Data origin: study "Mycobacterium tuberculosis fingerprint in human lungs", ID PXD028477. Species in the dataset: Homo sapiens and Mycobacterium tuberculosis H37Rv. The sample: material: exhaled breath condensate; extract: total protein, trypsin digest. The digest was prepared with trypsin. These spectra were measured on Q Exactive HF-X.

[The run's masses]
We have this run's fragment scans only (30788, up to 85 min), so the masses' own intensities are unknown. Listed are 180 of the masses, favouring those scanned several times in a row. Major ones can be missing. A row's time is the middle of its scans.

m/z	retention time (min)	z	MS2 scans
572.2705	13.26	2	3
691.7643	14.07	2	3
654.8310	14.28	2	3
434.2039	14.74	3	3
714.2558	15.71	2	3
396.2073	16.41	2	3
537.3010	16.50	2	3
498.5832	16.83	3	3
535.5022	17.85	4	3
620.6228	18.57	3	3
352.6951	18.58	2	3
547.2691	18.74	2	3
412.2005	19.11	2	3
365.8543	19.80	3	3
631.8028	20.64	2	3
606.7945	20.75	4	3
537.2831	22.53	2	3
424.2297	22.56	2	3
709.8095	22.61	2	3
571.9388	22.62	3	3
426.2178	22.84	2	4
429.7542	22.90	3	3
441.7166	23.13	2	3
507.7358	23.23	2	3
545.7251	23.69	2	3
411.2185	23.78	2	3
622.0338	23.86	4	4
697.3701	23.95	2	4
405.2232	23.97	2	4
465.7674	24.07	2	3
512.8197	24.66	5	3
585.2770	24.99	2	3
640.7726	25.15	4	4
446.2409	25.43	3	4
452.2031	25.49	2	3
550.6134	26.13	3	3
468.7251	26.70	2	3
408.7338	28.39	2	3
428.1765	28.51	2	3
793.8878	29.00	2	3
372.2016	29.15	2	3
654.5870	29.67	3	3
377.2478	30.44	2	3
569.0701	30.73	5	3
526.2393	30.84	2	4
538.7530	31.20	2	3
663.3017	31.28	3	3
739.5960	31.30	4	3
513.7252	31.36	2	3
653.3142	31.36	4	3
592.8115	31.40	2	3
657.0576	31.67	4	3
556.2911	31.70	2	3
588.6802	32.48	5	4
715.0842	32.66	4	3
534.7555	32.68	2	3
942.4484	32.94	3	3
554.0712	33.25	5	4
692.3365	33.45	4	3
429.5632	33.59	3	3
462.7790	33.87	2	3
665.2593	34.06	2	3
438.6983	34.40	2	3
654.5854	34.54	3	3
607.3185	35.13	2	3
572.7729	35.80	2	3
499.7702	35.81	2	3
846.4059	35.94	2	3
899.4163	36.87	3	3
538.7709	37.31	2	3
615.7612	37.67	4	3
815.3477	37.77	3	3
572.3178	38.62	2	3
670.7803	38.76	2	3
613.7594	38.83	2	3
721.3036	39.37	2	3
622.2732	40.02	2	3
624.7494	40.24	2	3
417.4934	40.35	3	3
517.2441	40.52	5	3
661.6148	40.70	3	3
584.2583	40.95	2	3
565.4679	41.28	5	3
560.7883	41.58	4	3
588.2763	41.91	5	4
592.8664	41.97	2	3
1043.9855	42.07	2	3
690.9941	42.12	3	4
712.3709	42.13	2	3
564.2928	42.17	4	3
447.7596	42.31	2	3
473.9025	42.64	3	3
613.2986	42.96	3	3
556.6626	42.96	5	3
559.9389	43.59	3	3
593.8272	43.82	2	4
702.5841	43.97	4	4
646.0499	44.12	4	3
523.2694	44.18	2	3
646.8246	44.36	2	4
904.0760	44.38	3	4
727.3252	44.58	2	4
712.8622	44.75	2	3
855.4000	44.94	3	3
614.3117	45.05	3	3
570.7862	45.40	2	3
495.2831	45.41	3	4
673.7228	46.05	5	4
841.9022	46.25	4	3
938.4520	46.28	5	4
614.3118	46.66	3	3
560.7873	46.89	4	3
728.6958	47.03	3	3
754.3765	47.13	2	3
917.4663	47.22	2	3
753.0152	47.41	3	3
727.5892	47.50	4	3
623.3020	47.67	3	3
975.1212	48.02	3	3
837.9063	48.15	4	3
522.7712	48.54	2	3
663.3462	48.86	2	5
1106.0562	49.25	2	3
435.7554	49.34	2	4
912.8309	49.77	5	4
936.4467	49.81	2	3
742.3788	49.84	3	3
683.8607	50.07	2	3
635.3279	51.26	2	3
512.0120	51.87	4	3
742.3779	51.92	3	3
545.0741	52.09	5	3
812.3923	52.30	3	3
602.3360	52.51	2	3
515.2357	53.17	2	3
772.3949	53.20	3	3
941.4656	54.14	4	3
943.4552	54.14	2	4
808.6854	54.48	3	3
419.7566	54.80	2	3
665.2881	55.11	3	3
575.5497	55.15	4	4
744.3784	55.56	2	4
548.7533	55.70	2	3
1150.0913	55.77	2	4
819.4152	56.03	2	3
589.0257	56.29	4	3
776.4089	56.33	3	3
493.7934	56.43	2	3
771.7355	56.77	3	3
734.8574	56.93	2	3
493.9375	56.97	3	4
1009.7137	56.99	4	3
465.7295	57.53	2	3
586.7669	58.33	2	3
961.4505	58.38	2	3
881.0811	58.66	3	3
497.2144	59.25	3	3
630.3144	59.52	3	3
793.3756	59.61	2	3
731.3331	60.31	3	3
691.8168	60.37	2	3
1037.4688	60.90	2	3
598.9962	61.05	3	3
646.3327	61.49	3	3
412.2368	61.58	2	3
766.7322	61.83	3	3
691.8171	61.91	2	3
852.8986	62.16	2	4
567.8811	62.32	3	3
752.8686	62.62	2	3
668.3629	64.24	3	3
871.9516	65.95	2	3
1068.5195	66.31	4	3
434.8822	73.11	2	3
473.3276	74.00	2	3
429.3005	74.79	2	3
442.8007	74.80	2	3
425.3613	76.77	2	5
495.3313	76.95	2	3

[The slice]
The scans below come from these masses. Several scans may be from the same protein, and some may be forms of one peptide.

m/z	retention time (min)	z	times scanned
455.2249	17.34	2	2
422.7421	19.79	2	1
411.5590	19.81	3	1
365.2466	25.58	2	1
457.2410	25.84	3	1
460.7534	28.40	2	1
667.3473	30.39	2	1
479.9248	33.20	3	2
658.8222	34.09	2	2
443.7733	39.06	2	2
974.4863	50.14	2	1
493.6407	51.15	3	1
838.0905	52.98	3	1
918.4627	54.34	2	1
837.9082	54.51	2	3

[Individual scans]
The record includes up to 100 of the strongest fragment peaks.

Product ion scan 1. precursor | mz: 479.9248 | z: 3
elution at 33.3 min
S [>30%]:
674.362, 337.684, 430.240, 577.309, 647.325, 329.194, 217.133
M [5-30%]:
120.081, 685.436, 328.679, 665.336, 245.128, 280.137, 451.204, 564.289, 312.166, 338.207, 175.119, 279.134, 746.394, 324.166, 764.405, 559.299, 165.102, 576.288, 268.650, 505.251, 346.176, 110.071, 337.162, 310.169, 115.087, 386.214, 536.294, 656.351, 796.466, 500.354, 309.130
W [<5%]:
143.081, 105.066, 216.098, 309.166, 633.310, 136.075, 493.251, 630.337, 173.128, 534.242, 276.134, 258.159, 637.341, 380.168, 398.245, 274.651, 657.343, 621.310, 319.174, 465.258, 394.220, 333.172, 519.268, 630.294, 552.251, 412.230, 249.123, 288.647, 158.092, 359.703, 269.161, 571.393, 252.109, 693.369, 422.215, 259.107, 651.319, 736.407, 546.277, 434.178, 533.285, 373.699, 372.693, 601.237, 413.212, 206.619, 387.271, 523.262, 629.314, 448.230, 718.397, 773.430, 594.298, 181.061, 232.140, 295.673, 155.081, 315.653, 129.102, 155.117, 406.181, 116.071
Putative peptide: AAGHNITVPFTPGR (secure)
Protein: Catalase-peroxidase (katG, P9WIE5, Mycobacterium tuberculosis)
Fragment annotation: Imm-H 110.07 | a2 115.09 | Imm-F 120.08 | b2 143.08 | PG internal 155.08 | y1-NH3 158.09 | y3(2+) 165.10 | y1 175.12 | y4-H2O(2+) 206.62 | PF-CO internal 217.13 | y2 232.14 | PF internal 245.13 | FT internal 249.12 | HN internal 252.11 | GHN internal 309.13 | a4 309.17 | y3-NH3 312.17 | b7-H2O(2+) 324.17 | y6-H2O(2+) 328.68 | y3 329.19 | b7(2+) 333.17 | b4 337.16 | y6(2+) 337.68 | PFT internal 346.18 | b8-H2O(2+) 373.70 | AGHN internal 380.17 | y4-H2O 412.23 | y4-NH3 413.21 | GHNI internal 422.22 | y4 430.24 | b5-NH3 434.18 | b5 451.20 | a6 536.29 | b6-H2O 546.28 | y5-H2O 559.30 | b6 564.29 | y5 577.31 | a7 637.34 | b7-H2O 647.33 | y6-H2O 656.35 | b7 665.34 | y6 674.36 | a8 736.41 | b8-H2O 746.39 | b8 764.41 | y7 773.43
Likely interfering peptide: FQNALLVR, charge 2, m/z 480.78; its peaks: b2 276.13 | y3 387.27 | y4 500.35 | y5 571.39 | y6 685.44

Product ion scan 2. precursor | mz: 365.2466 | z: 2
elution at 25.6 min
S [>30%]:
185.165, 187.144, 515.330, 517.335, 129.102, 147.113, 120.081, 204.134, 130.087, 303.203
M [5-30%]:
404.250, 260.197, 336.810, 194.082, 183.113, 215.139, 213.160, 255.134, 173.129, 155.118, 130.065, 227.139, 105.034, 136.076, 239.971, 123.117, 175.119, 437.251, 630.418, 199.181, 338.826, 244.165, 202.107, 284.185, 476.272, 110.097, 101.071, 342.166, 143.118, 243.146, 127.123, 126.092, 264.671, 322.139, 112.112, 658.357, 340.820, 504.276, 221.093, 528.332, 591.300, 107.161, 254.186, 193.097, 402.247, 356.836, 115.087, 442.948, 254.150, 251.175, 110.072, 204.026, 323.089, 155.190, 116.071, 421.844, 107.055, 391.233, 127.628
Putative peptide: VIITVGK (secure)
Protein: Alcohol dehydrogenase B (adhB, P9WQC7, Mycobacterium tuberculosis)
Fragment annotation: y1-H2O 129.10 | y1-NH3 130.09 | y1 147.11 | a2 185.17 | y2 204.13 | b2 213.16 | y3 303.20 | y4 404.25 | y5 517.34 | y6 630.42

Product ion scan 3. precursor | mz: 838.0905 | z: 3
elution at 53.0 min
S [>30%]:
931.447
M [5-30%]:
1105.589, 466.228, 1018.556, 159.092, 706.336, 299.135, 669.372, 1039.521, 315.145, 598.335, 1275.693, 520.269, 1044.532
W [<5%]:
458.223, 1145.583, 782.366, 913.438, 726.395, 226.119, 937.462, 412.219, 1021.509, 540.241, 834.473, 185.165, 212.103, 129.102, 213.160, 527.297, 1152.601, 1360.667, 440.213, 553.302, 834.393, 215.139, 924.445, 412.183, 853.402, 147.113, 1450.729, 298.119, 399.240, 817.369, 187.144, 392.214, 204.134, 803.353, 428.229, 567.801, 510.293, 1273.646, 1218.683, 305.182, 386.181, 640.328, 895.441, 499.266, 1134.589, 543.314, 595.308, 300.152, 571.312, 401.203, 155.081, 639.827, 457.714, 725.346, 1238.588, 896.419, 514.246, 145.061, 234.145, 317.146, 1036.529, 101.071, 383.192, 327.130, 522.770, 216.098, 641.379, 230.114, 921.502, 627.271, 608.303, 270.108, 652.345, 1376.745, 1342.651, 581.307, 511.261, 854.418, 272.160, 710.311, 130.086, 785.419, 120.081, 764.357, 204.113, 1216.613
Putative peptide: VLWQAAGPDTISGATIPQGEQSTGK (secure)
Protein: Immunogenic protein MPT63 (mpt63, P9WIP1, Mycobacterium tuberculosis)
Fragment annotation: Imm-Q 101.07 | y1-H2O 129.10 | y1-NH3 130.09 | SG internal 145.06 | y1 147.11 | GP internal 155.08 | Imm-W 159.09 | a2 185.17 | TI-CO internal 187.14 | y2 204.13 | GAT-H2O internal 212.10 | b2 213.16 | TI internal 215.14 | QS internal 216.10 | PQ internal 226.12 | GAT internal 230.11 | GPD internal 270.11 | QST-H2O internal 299.14 | y3 305.18 | WQ internal 315.15 | QST internal 317.15 | WQA internal 386.18 | y4 392.21 | b3 399.24 | PQGE internal 412.18 | LWQ internal 428.23 | y9-NH3(2+) 457.71 | y9(2+) 466.23 | LWQA internal 499.27 | y5 520.27 | y10(2+) 522.77 | b4 527.30 | PQGEQ internal 540.24 | b5-NH3 581.31 | b5 598.34 | PQGEQS internal 627.27 | a6 641.38 | b6-NH3 652.35 | b6 669.37 | y7 706.34 | b7 726.40 | y8-NH3 817.37 | y8 834.39 | y9-H2O 913.44 | y9 931.45 | b10-H2O 1021.51 | b10 1039.52 | y10 1044.53 | b11-H2O 1134.59 | y11 1145.58 | b11 1152.60 | y12 1216.61 | y13 1273.65 | y14-H2O 1342.65 | y14 1360.67 | b15-H2O 1450.73

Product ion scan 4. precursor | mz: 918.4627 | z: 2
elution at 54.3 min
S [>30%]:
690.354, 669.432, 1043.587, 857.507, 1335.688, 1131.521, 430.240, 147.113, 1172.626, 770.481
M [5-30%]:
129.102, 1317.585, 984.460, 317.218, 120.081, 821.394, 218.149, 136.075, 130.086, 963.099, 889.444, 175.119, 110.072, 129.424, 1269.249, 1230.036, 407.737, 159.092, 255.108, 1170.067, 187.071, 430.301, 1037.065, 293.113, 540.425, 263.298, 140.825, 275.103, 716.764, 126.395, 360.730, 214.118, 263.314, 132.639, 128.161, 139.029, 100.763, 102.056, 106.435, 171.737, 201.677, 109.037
Putative peptide: VNGTEYEWSTPAALVAK (secure)
Protein: Possible conserved membrane or secreted protein (Rv2969c, O33272, Mycobacterium tuberculosis)
Fragment annotation: Imm-E 102.06 | y1-H2O 129.10 | y1-NH3 130.09 | Imm-Y 136.08 | y1 147.11 | Imm-W 159.09 | b2 214.12 | y2 218.15 | EY-H2O internal 275.10 | EY internal 293.11 | y3 317.22 | y4 430.30 | y7 669.43 | y8 770.48 | y9 857.51 | y10 1043.59 | y11 1172.63 | b12-H2O 1317.59 | y12 1335.69

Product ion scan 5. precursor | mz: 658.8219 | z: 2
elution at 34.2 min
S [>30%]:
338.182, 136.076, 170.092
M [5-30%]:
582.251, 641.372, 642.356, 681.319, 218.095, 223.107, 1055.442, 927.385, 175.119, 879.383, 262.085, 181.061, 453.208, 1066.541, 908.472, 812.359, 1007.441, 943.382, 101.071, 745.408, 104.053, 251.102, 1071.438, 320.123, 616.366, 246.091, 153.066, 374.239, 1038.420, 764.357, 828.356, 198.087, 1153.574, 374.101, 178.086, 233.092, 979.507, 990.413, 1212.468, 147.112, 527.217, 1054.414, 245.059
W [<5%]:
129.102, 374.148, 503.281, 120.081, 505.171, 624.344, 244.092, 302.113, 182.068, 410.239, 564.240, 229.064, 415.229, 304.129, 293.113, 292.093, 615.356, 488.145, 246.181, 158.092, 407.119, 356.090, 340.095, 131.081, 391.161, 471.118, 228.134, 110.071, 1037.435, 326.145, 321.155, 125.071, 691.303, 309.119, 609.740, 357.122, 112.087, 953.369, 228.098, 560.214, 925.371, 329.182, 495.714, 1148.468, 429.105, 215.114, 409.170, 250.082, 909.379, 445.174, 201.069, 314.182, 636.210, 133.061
Putative peptide: YSSAYELEGAVK (secure)
Protein: Alanine dehydrogenase (ald, P9WQB1, Mycobacterium tuberculosis)
Fragment annotation: y1-H2O 129.10 | Imm-Y 136.08 | y1 147.11 | a2 223.11 | GAV internal 228.13 | b2-H2O 233.09 | y2 246.18 | b2 251.10 | b3-H2O 320.12 | y4 374.24 | b4-H2O 391.16 | b4 409.17 | y5 503.28 | y6 616.37 | y7 745.41 | y8 908.47 | y9 979.51 | y10 1066.54 | y11 1153.57
Likely interfering peptide: NM[+15.9949]QDMVEDYR, charge 2, m/z 658.77; its peaks: y1 175.12 | b2 262.09 | y2 338.18 | y3 453.21 | b4 505.17 | y4 582.25 | b5 636.21 | y5 681.32 | y6 812.36 | y7 927.39 | y8 1055.44

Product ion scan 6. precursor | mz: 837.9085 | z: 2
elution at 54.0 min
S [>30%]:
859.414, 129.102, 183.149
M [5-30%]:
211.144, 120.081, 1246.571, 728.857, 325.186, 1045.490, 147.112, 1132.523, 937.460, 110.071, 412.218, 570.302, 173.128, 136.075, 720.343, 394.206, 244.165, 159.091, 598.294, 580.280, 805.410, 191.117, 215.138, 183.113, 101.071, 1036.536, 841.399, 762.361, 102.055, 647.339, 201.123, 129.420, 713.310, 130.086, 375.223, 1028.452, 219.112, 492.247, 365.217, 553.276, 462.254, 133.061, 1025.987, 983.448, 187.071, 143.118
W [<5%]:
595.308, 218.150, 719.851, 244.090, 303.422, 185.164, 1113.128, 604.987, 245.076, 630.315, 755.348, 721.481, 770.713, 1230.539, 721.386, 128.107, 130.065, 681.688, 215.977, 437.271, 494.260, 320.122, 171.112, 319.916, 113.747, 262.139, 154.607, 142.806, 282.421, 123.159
Putative peptide: FAPLNSWPDNASLDK (secure)
Protein: Catalase-peroxidase (katG, P9WIE5, Mycobacterium tuberculosis)
Fragment annotation: Imm-F 120.08 | y1-H2O 129.10 | y1-NH3 130.09 | y1 147.11 | Imm-W 159.09 | SL-CO internal 173.13 | SL-H2O internal 183.11 | PL-CO internal 183.15 | a2 191.12 | SL internal 201.12 | PL internal 211.14 | b2 219.11 | y2 262.14 | PLN internal 325.19 | y3 375.22 | PLNS internal 412.22 | y4 462.25 | PLNSW internal 598.29 | y6 647.34 | y13-H2O(2+) 719.85 | y13-NH3(2+) 720.34 | y13(2+) 728.86 | y7 762.36 | y8-H2O 841.40 | y8 859.41 | y9 1045.49 | y10 1132.52 | y11 1246.57

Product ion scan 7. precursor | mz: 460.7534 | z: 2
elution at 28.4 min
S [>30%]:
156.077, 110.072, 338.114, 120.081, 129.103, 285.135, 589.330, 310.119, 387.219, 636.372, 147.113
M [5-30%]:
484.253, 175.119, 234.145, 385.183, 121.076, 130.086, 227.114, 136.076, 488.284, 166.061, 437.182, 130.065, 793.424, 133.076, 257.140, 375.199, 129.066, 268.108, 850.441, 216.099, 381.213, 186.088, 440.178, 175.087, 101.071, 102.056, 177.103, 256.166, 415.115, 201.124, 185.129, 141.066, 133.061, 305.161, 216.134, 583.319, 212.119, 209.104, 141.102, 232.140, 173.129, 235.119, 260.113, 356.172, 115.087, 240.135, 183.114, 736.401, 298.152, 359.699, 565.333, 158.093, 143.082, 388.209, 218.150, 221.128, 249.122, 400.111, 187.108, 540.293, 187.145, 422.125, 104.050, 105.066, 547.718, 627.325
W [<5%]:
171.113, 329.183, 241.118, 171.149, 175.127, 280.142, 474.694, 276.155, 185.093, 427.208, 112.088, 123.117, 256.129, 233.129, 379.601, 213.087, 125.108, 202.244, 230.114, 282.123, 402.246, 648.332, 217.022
Putative peptide: FHAALFSK (secure)
Protein: Possible conserved membrane or secreted protein (Rv2969c, O33272, Mycobacterium tuberculosis)
Fragment annotation: Imm-H 110.07 | Imm-F 120.08 | y1-H2O 129.10 | y1-NH3 130.09 | y1 147.11 | y2-H2O 216.13 | y2 234.15 | AAL internal 256.17 | a2 257.14 | HAA internal 280.14 | b2 285.14 | b3 356.17 | y3 381.21 | y7(2+) 387.22 | b4 427.21 | b5 540.29 | y5 565.33 | y6 636.37
Likely interfering peptide: AGGFTLAER, charge 2, m/z 461.24; its peaks: b2 129.07 | y1 175.12 | b3 186.09 | y3 375.20 | y4 488.28 | y5 589.33 | y6 736.40 | y7 793.42 | y8 850.44

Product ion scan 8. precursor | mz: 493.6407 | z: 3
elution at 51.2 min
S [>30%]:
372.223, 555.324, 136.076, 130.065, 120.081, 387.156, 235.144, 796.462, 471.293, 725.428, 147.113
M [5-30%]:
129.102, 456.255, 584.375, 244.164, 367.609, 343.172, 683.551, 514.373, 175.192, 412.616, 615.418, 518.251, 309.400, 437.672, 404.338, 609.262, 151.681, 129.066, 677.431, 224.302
Putative peptide: RADLVIGAVLVPGAK (secure)
Protein: Alanine dehydrogenase (ald, P9WQB1, Mycobacterium tuberculosis)
Fragment annotation: GA internal 129.07 | y1-H2O 129.10 | y1 147.11 | b3 343.17 | y4 372.22 | b4 456.26 | y5 471.29 | b5 555.32 | y6 584.38 | b7 725.43 | b8 796.46

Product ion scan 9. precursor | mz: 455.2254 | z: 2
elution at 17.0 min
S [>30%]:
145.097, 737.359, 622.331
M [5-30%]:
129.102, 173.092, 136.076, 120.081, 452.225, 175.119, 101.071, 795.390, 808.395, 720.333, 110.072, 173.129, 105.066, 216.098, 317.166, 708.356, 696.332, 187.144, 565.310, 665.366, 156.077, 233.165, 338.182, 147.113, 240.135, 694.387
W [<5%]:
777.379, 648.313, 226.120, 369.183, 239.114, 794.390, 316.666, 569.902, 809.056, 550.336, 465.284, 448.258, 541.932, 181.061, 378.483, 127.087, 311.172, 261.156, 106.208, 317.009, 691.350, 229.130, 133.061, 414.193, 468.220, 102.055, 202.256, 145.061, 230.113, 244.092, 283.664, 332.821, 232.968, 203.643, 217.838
Putative peptide: TADGINYR (secure)
Protein: Immunogenic protein MPT63 (mpt63, P9WIP1, Mycobacterium tuberculosis)
Fragment annotation: Imm-Y 136.08 | a2 145.10 | b2 173.09 | y1 175.12 | ADG internal 244.09 | y2 338.18 | y6(2+) 369.18 | y3 452.23 | y4 565.31 | y5 622.33 | y6-NH3 720.33 | y6 737.36 | y7 808.40

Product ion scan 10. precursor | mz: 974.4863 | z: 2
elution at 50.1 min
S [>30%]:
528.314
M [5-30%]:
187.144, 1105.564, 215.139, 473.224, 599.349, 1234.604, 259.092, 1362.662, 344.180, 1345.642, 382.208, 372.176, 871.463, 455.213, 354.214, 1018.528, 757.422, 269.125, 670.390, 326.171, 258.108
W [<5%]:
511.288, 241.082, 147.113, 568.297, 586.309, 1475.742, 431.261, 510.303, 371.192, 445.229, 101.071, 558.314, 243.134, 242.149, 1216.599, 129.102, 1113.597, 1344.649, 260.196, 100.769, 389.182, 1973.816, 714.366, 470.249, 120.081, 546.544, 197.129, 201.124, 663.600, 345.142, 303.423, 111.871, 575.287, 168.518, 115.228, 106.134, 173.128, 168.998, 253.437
Putative peptide: TLEEIQESFNSAAPGNIK (secure)
Protein: Catalase-peroxidase (katG, P9WIE5, Mycobacterium tuberculosis)
Fragment annotation: Imm-Q 101.07 | Imm-F 120.08 | y1-H2O 129.10 | y1 147.11 | a2 187.14 | b2-H2O 197.13 | b2 215.14 | EE-H2O internal 241.08 | IQ internal 242.15 | LE internal 243.13 | QE internal 258.11 | EE internal 259.09 | y2 260.20 | PGN internal 269.13 | b3-H2O 326.17 | b3 344.18 | QES internal 345.14 | EIQ internal 371.19 | LEE internal 372.18 | PGNI internal 382.21 | y4 431.26 | a4 445.23 | b4-H2O 455.21 | b4 473.22 | y5-NH3 511.29 | y5 528.31 | a5 558.31 | b5-H2O 568.30 | b5 586.31 | y6 599.35 | y7 670.39 | b6 714.37 | y8 757.42 | y9 871.46 | y10 1018.53 | y11 1105.56 | y12-H2O 1216.60 | y12 1234.60 | y13-H2O 1344.65 | y13-NH3 1345.64 | y13 1362.66 | y14 1475.74

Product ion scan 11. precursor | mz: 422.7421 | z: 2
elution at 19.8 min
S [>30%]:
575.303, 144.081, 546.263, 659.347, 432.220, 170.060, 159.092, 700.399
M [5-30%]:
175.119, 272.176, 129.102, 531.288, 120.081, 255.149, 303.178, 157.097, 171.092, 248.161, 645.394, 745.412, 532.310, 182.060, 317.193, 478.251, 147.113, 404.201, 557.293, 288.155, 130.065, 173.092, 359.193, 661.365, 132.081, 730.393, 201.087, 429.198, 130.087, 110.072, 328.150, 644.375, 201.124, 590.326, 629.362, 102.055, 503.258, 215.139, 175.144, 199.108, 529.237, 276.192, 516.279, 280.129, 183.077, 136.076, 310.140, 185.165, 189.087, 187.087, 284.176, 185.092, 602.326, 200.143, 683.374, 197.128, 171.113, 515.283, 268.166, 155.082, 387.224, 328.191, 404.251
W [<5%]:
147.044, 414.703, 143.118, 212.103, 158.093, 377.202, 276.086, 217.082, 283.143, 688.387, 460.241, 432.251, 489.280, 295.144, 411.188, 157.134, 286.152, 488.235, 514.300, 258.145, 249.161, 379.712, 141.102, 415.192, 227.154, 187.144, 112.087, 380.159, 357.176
Putative peptide: VGIPTETK (secure)
Protein: Alanine dehydrogenase (ald, P9WQB1, Mycobacterium tuberculosis)
Fragment annotation: Imm-E 102.06 | a2 129.10 | y1-NH3 130.09 | y1 147.11 | b2 157.10 | y2 248.16 | GIP internal 268.17 | y5(2+) 288.16 | PTE-H2O internal 310.14 | PTE internal 328.15 | y3-H2O 359.19 | y3 377.20 | PTET internal 429.20 | y4-H2O 460.24 | y4 478.25 | y5-H2O 557.29 | y5 575.30 | y6 688.39 | y7 745.41

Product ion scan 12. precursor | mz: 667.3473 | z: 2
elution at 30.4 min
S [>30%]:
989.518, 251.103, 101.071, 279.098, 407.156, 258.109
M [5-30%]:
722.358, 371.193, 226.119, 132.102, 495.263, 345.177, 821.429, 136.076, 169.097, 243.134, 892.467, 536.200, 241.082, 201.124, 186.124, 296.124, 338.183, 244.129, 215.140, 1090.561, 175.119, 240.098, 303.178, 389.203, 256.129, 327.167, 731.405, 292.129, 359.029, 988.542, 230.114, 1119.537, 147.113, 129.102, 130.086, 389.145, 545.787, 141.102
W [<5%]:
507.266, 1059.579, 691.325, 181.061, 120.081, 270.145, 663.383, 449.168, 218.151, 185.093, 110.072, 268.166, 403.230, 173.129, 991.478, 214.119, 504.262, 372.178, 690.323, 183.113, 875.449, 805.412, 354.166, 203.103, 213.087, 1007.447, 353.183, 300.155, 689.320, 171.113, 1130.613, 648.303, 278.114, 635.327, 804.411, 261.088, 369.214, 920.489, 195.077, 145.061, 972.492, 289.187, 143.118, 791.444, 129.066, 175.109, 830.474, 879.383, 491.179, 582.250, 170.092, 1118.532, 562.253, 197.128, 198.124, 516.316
Putative peptide: GSVTPAVSQFNAR (secure)
Protein: Immunogenic protein MPT63 (mpt63, P9WIP1, Mycobacterium tuberculosis)
Fragment annotation: Imm-Q 101.07 | Imm-F 120.08 | b2 145.06 | y1 175.12 | b3-H2O 226.12 | b3 244.13 | PAV internal 268.17 | TPA internal 270.15 | b4-H2O 327.17 | b4 345.18 | VTPA internal 369.21 | y9(2+) 495.26 | y4 507.27 | y10(2+) 545.79 | y5 635.33 | y6 722.36 | y7 821.43 | y8 892.47 | y9-NH3 972.49 | y9 989.52 | y10 1090.56

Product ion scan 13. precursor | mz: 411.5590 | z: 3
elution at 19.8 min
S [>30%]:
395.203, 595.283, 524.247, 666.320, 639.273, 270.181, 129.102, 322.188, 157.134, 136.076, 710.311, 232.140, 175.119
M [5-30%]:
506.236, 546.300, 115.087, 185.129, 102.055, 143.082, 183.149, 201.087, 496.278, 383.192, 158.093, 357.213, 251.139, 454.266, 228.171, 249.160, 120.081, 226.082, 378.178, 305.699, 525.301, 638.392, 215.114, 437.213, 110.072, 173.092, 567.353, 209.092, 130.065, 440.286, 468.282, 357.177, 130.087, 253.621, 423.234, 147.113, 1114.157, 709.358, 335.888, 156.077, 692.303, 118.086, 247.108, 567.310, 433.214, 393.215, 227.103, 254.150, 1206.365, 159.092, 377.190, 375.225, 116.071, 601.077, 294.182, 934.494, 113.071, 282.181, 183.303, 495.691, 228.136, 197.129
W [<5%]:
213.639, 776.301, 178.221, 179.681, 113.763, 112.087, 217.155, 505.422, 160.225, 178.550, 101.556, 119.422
Putative peptide: VKEPIAAEYGR (secure)
Protein: Alanine dehydrogenase (ald, P9WQB1, Mycobacterium tuberculosis)
Fragment annotation: Imm-E 102.06 | Imm-R-NH3 112.09 | AA-CO internal 115.09 | Imm-Y 136.08 | AA internal 143.08 | IA-CO internal 157.13 | y1-NH3 158.09 | AE-CO internal 173.09 | y1 175.12 | IA internal 185.13 | AE internal 201.09 | EP-H2O internal 209.09 | y2-NH3 215.11 | EP internal 227.10 | b2 228.17 | y2 232.14 | y4-H2O(2+) 253.62 | PIA internal 282.18 | b3 357.21 | y3-H2O 377.19 | y3-NH3 378.18 | y3 395.20 | b4 454.27 | KEPI internal 468.28 | y4-H2O 506.24 | y4 524.25 | b5 567.35 | y5 595.28 | b6 638.39 | y6 666.32

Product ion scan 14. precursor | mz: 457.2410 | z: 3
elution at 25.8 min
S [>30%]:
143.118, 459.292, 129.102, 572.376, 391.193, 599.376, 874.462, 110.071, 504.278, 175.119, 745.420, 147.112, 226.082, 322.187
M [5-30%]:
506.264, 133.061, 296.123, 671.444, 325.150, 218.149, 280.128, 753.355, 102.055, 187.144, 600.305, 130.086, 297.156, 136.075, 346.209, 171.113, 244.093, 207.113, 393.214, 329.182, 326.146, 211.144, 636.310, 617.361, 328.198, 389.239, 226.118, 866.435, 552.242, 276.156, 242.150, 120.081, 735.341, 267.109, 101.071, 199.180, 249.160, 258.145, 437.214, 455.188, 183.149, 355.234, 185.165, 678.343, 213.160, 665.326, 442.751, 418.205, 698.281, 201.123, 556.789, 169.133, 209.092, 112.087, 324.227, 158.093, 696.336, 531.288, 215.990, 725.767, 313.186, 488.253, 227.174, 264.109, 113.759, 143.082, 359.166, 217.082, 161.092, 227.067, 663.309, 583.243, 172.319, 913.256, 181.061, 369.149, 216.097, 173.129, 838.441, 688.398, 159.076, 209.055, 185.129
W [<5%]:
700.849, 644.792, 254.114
Putative peptide: GLSTHEGALLSER (secure)
Protein: Alanine dehydrogenase (ald, P9WQB1, Mycobacterium tuberculosis)
Fragment annotation: Imm-E 102.06 | Imm-H 110.07 | Imm-R-NH3 112.09 | a2 143.12 | y1-NH3 158.09 | b2 171.11 | y1 175.12 | GAL internal 242.15 | b3 258.15 | STH internal 326.15 | GALL internal 355.23 | y3 391.19 | STHE internal 455.19 | y4 504.28 | y9(2+) 506.26 | y10(2+) 556.79 | y11(2+) 600.31 | y5 617.36 | y6 688.40 | b8-H2O 735.34 | y7 745.42 | b8 753.36 | a9 838.44 | b9 866.44 | y8 874.46

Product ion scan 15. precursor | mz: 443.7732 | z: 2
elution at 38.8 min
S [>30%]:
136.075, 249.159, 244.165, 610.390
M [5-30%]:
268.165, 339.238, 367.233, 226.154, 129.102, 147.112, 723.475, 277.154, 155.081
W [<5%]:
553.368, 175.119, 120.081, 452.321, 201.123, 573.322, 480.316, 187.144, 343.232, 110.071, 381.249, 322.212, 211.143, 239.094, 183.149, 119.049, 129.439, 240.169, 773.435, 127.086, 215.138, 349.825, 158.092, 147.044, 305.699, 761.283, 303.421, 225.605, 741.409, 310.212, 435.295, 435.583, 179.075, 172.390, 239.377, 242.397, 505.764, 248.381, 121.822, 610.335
Putative peptide: YLGPLVPK (secure)
Protein: Catalase-peroxidase (katG, P9WIE5, Mycobacterium tuberculosis)
Fragment annotation: GP-CO internal 127.09 | y1-H2O 129.10 | Imm-Y 136.08 | y1 147.11 | GP internal 155.08 | PL-CO internal 183.15 | PL internal 211.14 | y2-H2O 226.15 | y2 244.17 | a2 249.16 | LGP internal 268.17 | b2 277.15 | y6(2+) 305.70 | PLV internal 310.21 | y3 343.23 | GPLV internal 367.23 | LGPL internal 381.25 | y5 553.37 | y6 610.39 | y7 723.48

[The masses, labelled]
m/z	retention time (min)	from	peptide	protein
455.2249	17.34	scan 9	TADGINYR	mpt63
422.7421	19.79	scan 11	VGIPTETK	ald
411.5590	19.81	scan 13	VKEPIAAEYGR	ald
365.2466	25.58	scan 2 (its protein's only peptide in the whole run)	VIITVGK	adhB (rests on one peptide)
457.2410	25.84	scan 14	GLSTHEGALLSER	ald
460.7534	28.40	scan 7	FHAALFSK	Possible conserved membrane or secreted protein (O33272)
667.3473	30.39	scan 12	GSVTPAVSQFNAR	mpt63
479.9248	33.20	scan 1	AAGHNITVPFTPGR	katG
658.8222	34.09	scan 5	YSSAYELEGAVK	ald
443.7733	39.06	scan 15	YLGPLVPK	katG
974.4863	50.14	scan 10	TLEEIQESFNSAAPGNIK	katG
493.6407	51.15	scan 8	RADLVIGAVLVPGAK	ald
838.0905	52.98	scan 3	VLWQAAGPDTISGATIPQGEQSTGK	mpt63
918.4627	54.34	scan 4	VNGTEYEWSTPAALVAK	Possible conserved membrane or secreted protein (O33272)
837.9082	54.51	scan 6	FAPLNSWPDNASLDK	katG

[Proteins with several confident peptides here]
- Scans 1, 6, 10 and 15: 4 peptides of Catalase-peroxidase (katG, P9WIE5, Mycobacterium tuberculosis). These scans cover residues 129-143, 426-433, 520-537 and 558-571 of its 740 residues.
- Scans 3, 9 and 12: 3 peptides of Immunogenic protein MPT63 (mpt63, P9WIP1, Mycobacterium tuberculosis). These scans cover residues 87-132 of its 159 residues.
- Scans 4 and 7: 2 peptides of Possible conserved membrane or secreted protein (Rv2969c, O33272, Mycobacterium tuberculosis). These scans cover residues 152-159 and 219-235 of its 255 residues.
- Scans 5, 8, 11, 13 and 14: 5 peptides of Alanine dehydrogenase (ald, P9WQB1, Mycobacterium tuberculosis). These scans cover residues 3-10, 74-84, 219-245 and 342-354 of its 371 residues.